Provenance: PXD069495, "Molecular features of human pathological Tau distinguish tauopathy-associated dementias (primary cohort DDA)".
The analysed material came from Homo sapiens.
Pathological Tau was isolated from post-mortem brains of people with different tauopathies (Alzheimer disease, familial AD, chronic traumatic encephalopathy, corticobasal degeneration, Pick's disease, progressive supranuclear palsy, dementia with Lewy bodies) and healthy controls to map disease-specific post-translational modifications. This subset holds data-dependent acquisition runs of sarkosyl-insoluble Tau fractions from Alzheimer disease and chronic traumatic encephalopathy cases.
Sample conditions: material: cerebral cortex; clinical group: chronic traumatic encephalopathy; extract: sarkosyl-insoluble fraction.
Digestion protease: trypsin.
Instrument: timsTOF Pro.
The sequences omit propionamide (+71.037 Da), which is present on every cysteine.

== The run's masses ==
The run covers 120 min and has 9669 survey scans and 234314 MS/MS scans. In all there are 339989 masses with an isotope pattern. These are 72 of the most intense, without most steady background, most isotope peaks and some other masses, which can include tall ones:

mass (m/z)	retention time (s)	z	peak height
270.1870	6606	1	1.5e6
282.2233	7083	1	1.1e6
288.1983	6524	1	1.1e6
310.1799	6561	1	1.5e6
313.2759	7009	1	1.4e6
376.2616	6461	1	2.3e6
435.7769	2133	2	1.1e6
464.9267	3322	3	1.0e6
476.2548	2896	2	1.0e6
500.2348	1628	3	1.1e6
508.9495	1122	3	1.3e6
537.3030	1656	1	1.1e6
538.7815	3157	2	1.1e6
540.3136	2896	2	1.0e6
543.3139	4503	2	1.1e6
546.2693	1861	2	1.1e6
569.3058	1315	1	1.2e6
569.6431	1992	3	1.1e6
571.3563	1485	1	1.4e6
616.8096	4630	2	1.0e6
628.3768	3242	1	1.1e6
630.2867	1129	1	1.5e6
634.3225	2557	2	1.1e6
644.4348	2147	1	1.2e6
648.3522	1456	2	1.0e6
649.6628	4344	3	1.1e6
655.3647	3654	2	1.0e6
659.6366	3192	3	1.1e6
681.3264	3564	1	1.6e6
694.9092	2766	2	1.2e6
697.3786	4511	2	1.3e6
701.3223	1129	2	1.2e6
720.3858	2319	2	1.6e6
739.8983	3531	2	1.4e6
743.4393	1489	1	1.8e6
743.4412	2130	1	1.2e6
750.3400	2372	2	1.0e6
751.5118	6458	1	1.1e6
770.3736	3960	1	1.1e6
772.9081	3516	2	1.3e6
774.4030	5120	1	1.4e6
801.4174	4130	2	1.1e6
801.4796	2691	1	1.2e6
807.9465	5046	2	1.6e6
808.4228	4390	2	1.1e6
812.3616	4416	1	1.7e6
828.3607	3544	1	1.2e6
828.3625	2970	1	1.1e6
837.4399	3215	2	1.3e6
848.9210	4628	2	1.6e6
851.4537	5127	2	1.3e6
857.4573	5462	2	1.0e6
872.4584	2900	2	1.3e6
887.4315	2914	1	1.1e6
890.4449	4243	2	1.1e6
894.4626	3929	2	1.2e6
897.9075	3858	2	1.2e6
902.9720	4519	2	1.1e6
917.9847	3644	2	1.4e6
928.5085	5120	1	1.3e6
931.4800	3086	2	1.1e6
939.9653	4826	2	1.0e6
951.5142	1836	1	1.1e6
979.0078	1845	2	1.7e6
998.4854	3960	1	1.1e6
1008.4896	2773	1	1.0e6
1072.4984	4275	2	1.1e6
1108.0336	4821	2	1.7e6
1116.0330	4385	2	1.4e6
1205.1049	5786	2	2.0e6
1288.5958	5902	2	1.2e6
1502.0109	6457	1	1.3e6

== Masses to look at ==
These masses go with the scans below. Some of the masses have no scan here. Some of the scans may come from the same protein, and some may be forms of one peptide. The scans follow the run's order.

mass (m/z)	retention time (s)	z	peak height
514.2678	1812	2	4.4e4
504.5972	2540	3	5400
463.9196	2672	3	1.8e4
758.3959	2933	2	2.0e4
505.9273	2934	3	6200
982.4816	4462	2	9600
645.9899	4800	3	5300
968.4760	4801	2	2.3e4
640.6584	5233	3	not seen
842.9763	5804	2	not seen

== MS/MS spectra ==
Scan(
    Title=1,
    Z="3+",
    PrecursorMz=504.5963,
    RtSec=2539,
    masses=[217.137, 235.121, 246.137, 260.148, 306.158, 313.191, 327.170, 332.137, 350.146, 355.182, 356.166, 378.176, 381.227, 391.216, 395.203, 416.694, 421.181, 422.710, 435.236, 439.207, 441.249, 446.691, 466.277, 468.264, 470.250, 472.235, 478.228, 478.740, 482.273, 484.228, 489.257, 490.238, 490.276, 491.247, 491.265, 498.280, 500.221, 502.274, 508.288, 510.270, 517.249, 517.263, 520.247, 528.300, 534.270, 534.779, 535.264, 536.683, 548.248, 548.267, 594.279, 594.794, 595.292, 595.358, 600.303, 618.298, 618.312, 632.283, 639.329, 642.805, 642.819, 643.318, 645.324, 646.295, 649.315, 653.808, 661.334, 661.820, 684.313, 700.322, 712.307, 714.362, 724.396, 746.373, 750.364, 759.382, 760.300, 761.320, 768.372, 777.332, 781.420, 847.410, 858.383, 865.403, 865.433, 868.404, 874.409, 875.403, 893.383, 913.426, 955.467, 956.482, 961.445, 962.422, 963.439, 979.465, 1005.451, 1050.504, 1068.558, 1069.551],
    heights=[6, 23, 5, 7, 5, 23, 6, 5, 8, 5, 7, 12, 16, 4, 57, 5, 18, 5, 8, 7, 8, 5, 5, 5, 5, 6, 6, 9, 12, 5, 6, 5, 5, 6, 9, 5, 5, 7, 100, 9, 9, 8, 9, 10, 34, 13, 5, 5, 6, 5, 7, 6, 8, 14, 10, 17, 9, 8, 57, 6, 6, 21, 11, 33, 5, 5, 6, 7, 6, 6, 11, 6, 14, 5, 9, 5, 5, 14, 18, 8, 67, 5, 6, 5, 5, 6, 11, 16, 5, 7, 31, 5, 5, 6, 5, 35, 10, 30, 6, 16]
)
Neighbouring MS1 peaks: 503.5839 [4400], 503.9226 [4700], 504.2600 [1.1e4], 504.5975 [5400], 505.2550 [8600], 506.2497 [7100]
Suggested sequence: AQIMLCGEITHPK
Match confidence: high
Runners-up: -
Matched peaks:
781.420: y7+
955.467: y8+
313.191: b3+
381.227: y3+
595.358: y5+
724.396: y6+
534.779: y9++
482.273: y4+
600.303: y10++
1068.558: y9+
478.228: y8++
391.216: y7++
Looks chimeric with: IDPHAPNEMLYGR, charge 3, m/z 504.91; its peaks: y3+ 395.203, y4+ 508.288, b5+ 534.270, y5+ 639.329, y6+ 768.372, b8+ 874.409, y8+ 979.465, b9+ 1005.451, y9+ 1050.504

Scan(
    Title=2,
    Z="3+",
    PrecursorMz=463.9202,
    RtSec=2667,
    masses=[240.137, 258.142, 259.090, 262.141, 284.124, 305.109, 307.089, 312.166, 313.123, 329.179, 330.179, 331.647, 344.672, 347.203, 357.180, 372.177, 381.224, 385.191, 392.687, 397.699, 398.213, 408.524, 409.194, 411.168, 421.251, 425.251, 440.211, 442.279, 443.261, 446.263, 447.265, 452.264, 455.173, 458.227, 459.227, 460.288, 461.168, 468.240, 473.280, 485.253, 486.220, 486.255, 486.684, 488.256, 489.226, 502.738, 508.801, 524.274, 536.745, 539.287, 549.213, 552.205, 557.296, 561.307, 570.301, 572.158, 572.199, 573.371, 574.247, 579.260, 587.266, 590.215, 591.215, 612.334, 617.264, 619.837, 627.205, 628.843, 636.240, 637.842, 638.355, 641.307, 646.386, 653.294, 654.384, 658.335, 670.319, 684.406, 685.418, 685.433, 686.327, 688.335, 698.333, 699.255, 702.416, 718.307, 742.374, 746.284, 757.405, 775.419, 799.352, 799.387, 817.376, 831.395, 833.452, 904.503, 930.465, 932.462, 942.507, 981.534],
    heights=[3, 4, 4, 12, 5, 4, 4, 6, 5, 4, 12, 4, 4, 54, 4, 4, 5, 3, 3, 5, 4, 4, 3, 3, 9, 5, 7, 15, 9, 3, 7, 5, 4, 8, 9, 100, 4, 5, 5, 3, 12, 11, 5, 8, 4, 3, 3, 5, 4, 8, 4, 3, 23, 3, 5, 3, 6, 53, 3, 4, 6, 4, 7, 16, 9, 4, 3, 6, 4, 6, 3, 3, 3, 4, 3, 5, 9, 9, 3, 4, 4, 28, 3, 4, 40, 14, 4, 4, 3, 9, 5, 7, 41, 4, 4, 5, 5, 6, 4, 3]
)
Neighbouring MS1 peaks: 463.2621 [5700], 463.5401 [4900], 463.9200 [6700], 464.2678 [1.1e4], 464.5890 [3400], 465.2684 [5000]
Suggested sequence: VKEEAMEILTAR
Match confidence: high
Runners-up: -
Matched peaks:
460.288: y4+
347.203: y3+
573.371: y5+
817.376: b7+
702.416: y6+
688.335: b6+
557.296: b5+
442.279: y4-H2O+
330.179: y3-NH3+
486.255: b4+
670.319: b6-H2O+
443.261: y4-NH3+
684.406: y6-H2O+
458.227: int KEEA
539.287: b5-H2O+
930.465: b8+
904.503: y8+
799.352: b7-H2O+
468.240: b4-H2O+
461.168: int EEAM
344.672: b6++
833.452: y7+
409.194: b7++

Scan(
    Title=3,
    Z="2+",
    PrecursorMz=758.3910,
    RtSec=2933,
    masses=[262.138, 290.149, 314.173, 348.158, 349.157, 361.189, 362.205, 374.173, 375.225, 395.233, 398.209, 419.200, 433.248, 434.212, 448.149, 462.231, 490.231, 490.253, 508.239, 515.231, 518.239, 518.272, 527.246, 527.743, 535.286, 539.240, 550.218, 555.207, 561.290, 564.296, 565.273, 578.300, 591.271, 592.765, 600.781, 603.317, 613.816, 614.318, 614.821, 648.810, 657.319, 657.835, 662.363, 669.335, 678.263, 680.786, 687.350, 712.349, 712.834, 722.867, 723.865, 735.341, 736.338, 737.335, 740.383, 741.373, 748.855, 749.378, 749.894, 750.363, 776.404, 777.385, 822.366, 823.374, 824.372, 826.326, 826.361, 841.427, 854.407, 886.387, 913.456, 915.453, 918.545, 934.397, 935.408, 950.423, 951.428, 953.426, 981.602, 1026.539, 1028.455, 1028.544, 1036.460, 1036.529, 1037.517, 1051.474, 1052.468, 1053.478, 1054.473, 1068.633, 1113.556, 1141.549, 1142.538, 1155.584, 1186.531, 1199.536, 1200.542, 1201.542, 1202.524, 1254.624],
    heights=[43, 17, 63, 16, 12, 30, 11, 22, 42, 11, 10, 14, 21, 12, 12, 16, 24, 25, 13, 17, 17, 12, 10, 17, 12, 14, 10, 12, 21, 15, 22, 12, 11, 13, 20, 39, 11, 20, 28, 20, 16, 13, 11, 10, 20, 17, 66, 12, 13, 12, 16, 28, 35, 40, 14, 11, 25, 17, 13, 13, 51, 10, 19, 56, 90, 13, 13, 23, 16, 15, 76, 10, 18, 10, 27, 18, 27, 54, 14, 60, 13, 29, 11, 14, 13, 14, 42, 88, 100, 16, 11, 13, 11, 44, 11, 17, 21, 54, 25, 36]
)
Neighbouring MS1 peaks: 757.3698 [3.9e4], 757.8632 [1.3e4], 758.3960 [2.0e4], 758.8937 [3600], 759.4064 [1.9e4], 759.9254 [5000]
Suggested sequence: AAFAELHNCIIDK
Match confidence: high
Runners-up: -
Matched peaks:
913.456: y7+
687.350: y11++
314.173: int AEL
1026.539: y8+
776.404: y6+
1155.584: y9+
262.138: y2+
375.225: y3+
603.317: b6+
1254.624: b11+
361.189: b4+
490.231: b5+
290.149: b3+
749.378: prec-H2O++
854.407: b8+
348.158: int FAE
740.383: b7+
419.200: b8-NH3++
539.240: int LHNC
1028.455: b9+
1141.549: b10+
578.300: y9++
722.867: y12++
662.363: y5+
1113.556: a10+
613.816: y10++

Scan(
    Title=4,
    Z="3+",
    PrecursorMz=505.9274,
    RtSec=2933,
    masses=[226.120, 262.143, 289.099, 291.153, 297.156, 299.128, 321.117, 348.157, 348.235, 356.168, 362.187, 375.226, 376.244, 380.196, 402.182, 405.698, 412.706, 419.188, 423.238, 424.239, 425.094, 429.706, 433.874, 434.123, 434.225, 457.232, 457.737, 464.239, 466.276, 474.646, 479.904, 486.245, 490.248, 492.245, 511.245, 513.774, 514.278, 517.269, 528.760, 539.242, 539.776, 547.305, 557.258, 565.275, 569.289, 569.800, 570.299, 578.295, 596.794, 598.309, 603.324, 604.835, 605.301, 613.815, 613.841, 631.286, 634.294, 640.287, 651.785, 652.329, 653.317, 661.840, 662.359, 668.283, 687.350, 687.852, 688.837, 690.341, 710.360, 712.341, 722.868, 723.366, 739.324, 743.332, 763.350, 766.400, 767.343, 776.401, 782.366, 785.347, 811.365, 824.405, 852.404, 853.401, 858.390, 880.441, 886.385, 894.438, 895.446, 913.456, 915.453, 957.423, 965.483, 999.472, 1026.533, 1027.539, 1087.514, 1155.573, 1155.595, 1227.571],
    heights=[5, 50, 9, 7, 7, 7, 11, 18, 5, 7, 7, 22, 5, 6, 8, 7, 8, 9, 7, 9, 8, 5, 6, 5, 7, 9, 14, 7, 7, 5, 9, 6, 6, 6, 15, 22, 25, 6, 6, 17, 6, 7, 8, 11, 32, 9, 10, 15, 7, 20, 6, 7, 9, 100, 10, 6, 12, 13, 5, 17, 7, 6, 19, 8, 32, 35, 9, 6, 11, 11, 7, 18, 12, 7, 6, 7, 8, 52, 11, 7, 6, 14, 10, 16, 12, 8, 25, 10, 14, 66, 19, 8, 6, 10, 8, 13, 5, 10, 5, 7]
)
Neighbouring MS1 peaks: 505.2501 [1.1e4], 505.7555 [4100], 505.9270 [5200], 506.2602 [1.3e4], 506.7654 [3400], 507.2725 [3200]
The same neutral mass as scan 3, at another charge and at about the same time. Recurring here: that scan's y6+, y7+, y8+, y9+, y9++, y10++, y11++ and y12++.
Suggested sequence: AAFAELHNCIIDK
Match confidence: high
Runners-up: -
Matched peaks:
613.815: y10++
913.456: y7+
776.401: y6+
262.143: y2+
687.852: y11++ M+1
687.350: y11++
569.289: y9-H2O++
514.278: y8++ M+1
375.226: y3+
513.774: y8++
662.359: y5+
348.157: int FAE
539.242: int LHNC
578.295: y9++
895.446: y7-H2O+
1155.573: y9+
457.232: y7++
605.301: y10-NH3++
402.182: int NCI
1026.533: y8+
722.868: y12++
380.196: y6-NH3++
603.324: b6+

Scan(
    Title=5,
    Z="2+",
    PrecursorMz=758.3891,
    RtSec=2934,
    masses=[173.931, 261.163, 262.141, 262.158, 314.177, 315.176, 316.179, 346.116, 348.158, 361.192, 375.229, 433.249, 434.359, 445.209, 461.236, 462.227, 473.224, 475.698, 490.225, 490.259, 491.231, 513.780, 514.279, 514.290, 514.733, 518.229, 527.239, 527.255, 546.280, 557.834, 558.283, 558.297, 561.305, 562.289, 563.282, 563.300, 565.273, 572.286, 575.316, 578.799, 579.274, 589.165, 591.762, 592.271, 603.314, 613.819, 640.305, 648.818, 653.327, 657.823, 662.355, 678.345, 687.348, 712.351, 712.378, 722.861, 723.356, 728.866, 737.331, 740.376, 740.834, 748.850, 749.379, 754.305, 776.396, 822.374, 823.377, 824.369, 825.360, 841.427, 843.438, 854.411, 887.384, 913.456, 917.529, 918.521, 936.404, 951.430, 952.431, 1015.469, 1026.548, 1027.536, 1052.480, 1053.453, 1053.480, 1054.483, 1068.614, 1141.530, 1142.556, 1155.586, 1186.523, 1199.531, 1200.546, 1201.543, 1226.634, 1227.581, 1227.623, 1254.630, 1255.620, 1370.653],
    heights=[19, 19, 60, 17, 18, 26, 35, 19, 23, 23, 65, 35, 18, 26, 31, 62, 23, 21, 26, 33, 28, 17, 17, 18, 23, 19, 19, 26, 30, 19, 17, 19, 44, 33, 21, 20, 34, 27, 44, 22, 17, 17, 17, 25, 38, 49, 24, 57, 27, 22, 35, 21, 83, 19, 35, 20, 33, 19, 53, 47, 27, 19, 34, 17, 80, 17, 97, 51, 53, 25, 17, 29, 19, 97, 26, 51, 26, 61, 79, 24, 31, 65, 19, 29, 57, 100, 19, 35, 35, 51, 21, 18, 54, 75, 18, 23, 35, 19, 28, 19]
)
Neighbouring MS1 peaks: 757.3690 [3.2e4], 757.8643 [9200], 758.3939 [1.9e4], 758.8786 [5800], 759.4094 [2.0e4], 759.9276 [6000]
Same neutral mass as scan 4, at another charge and at about the same time. Recurring here: that scan's y6+, y7+, y8+, y8++, y9+, y10++, y11++ and y12++.
Suggested sequence: AAFAELHNCIIDK
Match confidence: high
Runners-up: -
Matched peaks:
913.456: y7+
687.348: y11++
776.396: y6+
375.229: y3+
262.141: y2+
1155.586: y9+
613.819: y10++
740.376: b7+
575.316: a6+
603.314: b6+
662.355: y5+
712.378: a7+
1141.530: b10+
749.379: prec-H2O++
723.356: y12++ M+1
1026.548: y8+
854.411: b8+
490.225: b5+
348.158: int FAE
361.192: b4+
514.733: b9++
678.345: y11-H2O++
722.861: y12++
1254.630: b11+
1226.634: y10+
513.780: y8++
514.279: y8++ M+1
262.158: a3+

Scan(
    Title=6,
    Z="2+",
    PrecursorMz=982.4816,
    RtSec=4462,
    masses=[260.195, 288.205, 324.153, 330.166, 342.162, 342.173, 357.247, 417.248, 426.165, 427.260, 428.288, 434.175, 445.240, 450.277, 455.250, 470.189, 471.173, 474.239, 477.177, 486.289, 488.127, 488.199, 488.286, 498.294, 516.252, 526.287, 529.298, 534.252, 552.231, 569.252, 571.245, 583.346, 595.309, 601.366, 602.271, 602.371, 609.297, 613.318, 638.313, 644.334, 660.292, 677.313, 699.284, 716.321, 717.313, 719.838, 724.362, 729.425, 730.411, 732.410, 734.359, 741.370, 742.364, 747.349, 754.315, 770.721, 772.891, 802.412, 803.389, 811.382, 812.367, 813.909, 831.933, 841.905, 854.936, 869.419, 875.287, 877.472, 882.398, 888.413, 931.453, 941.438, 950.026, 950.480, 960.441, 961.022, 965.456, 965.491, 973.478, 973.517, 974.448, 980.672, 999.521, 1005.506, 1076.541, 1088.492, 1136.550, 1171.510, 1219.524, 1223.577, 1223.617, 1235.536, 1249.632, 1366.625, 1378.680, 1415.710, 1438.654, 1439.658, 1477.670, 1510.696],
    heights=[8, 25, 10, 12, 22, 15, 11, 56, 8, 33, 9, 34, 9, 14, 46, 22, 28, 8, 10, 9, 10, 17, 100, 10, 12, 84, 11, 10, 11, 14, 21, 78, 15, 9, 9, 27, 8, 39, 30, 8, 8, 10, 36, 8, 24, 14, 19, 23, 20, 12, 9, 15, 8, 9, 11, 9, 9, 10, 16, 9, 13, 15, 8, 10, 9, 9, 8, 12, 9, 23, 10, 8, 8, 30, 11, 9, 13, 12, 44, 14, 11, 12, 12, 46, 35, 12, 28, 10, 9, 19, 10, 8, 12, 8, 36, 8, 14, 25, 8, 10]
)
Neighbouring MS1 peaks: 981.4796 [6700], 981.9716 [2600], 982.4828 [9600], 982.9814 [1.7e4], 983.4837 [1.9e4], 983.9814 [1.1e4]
Suggested sequence: LTDLAS[+27.9949]QMAEM[+15.9949]QLAELR
Match confidence: low
Runners-up: [+27.9949]-LTDLASQMAEM[+15.9949]QLAELR, very low
Matched peaks (top candidate):
488.286: y4+
417.248: y3+
1005.506: y8+
973.478: prec-H2O++
1076.541: y9+
950.480: prec-CH4SO++
288.205: y2+
729.425: y6+
888.413: b8+
330.166: b3+
1088.492: b10+
601.366: y5+
1235.536: b11+
941.438: b9-H2O+

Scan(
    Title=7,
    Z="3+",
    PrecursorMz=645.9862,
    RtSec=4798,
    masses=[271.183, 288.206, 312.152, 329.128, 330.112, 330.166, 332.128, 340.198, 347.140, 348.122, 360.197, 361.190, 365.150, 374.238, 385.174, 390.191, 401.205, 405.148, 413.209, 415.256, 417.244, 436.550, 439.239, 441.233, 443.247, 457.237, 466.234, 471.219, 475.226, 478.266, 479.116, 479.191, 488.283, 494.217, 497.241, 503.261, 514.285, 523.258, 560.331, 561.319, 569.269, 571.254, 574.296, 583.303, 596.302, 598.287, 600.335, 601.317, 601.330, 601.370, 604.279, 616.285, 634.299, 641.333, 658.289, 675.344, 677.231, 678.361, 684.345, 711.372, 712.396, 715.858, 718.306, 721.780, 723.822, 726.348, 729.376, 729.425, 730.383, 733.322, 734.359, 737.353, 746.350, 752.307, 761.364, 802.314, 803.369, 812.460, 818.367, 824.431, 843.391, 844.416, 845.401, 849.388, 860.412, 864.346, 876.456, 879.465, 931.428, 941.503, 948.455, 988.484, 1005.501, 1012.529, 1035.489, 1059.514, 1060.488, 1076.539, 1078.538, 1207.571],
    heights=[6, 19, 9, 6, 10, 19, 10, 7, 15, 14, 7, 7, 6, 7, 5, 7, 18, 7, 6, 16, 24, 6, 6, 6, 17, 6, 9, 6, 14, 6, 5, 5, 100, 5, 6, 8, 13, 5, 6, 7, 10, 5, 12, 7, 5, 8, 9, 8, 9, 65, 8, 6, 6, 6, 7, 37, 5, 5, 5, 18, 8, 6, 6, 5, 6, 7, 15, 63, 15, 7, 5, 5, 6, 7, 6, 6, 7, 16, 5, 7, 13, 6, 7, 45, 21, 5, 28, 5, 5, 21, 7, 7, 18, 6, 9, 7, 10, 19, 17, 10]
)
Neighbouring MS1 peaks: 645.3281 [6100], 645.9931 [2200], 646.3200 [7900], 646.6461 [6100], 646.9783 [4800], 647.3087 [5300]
Suggested sequence: LTDLASQMAEM[+15.9949]QLAELR
Match confidence: high
Runners-up: -
Matched peaks:
488.283: y4+
601.370: y5+
729.425: y6+
876.456: y7+
417.244: y3+
941.503: y8-CH4SO+
860.412: b8+
1076.539: y9+
330.166: b3+
288.206: y2+
401.205: int TDLA
1005.501: y8+
711.372: b7-H2O+
443.247: b4+
415.256: a4+
812.460: y7-CH4SO+
347.140: int SQM
729.376: b7+
348.122: int AEM[+15.9949]
514.285: b5+
843.391: b8-NH3+
330.112: int AEM[+15.9949]-H2O
332.128: int MAE
1060.488: b10+
1207.571: y10+
312.152: b3-H2O+
712.396: y6-NH3+
503.261: y8++
601.317: b6+
988.484: y8-NH3+
583.303: b6-H2O+
1059.514: y9-NH3+
329.128: int SQM-H2O
Looks chimeric with: FSPDLWGVSVCTVDGQR, charge 3, m/z 646.31; its peaks: y3+ 360.197, y4+ 475.226, y5+ 574.296, y6+ 675.344, b6+ 746.350, b7+ 803.369, y7+ 849.388, y8+ 948.455, y9+ 1035.489

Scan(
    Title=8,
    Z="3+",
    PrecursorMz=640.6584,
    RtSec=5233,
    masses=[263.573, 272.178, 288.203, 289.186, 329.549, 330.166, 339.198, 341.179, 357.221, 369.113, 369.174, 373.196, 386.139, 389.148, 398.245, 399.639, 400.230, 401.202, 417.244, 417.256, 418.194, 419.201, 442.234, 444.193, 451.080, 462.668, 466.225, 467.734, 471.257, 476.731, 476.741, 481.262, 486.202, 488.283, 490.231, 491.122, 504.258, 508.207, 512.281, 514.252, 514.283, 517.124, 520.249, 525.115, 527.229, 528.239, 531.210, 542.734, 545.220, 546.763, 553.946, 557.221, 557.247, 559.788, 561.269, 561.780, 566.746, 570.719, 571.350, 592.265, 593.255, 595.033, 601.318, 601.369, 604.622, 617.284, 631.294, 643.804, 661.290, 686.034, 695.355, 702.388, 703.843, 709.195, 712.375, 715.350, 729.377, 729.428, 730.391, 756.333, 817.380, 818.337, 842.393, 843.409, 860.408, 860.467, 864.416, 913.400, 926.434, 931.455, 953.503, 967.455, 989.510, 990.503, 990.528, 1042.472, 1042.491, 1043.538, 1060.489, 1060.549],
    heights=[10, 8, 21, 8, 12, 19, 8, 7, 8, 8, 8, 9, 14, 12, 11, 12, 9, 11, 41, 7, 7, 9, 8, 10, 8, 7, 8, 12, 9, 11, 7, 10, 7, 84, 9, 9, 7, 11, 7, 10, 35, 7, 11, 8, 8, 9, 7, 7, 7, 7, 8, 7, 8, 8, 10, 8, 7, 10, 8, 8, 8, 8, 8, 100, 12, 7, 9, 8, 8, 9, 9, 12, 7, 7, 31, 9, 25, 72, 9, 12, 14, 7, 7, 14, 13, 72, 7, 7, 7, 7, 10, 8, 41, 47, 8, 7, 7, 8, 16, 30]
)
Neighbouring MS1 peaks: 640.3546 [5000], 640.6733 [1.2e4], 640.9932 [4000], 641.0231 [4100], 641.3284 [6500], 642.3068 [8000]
Relative to scan 7, the neutral mass is about 15.98 Da lighter. Shared peaks include scan 7's b7+, b8+, b10+, y2+, y3+, y4+, y5+ and y6+. Shifted by that mass: that scan's y7+ to 860.467, y8+ to 989.510, y9+ to 1060.549.
Suggested sequence: LTDLASQMAEMQLAELR
Match confidence: high
Runners-up: -
Matched peaks:
601.369: y5+
488.283: y4+
860.467: y7+
729.428: y6+
417.244: y3+
989.510: y8+
514.283: b5+
1060.549: y9+
729.377: b7+
288.203: y2+
330.166: b3+
1060.489: b10+
860.408: b8+
389.148: int EMQ
401.202: int TDLA
471.257: y4-NH3+
601.318: b6+
1042.491: b10-H2O+
703.843: y12++
931.455: b9+

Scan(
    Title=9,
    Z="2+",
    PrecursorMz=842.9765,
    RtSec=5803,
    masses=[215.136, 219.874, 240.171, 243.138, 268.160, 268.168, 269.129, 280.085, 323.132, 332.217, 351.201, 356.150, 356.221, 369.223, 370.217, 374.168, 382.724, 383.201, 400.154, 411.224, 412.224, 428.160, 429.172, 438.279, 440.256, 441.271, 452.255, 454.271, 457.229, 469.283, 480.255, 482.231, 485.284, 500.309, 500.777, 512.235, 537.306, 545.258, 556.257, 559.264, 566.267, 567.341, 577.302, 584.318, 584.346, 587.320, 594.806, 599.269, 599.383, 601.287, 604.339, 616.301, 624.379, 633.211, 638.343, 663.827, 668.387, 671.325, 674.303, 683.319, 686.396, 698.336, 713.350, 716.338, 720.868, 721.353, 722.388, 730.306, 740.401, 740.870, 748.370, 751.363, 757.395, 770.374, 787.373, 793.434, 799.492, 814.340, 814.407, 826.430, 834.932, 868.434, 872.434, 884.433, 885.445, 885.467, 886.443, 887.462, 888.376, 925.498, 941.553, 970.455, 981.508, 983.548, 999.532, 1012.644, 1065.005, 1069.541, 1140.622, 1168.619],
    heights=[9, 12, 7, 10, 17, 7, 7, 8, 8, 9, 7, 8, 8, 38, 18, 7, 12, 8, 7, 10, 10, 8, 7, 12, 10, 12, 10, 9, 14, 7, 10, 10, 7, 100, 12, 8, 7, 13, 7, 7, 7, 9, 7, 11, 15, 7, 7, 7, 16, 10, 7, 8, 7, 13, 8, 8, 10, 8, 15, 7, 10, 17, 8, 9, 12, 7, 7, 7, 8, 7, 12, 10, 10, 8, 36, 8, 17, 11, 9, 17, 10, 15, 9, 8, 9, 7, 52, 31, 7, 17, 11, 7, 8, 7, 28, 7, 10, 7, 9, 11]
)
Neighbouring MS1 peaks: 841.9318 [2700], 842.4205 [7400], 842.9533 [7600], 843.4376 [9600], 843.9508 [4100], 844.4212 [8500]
Suggested sequence: IEVSTDAAVLSVPAVTL
Match confidence: high
Runners-up: -
Matched peaks:
500.309: y5+
886.443: b9+
787.373: b8+
999.532: b10+
799.492: y8+
698.336: b7-H2O+
599.383: y6+
868.434: b9-H2O+
686.396: y7+
411.224: b4-H2O+
243.138: b2+
668.387: y7-H2O+
332.217: y3+
215.136: a2+
716.338: b7+
981.508: b10-H2O+

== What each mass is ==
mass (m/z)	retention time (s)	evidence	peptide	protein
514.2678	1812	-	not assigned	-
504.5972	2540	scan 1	AQIMLCGEITHPK	SPATS2L
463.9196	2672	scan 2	VKEEAMEILTAR	SPATS2L
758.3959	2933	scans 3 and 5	AAFAELHNCIIDK	SPATS2L
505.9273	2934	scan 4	AAFAELHNCIIDK	SPATS2L
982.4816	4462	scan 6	LTDLAS[+27.9949]QMAEM[+15.9949]QLAELR (uncertain)	SPATS2L, if the peptide is right
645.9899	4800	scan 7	LTDLASQMAEM[+15.9949]QLAELR	SPATS2L
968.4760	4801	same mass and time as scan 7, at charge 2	LTDLASQMAEM[+15.9949]QLAELR	SPATS2L
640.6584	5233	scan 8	LTDLASQMAEMQLAELR	SPATS2L
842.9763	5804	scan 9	IEVSTDAAVLSVPAVTL	SPATS2L

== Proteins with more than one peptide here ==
- Scans 1, 2, 3, 4, 5, 7, 8 and 9: 5 peptides of SPATS2-like protein (SPATS2L, Q9NUQ6). These scans cover residues 255-267, 278-289, 299-315, 346-358 and 540-556 of its 558 residues. Scan 6 may belong here too.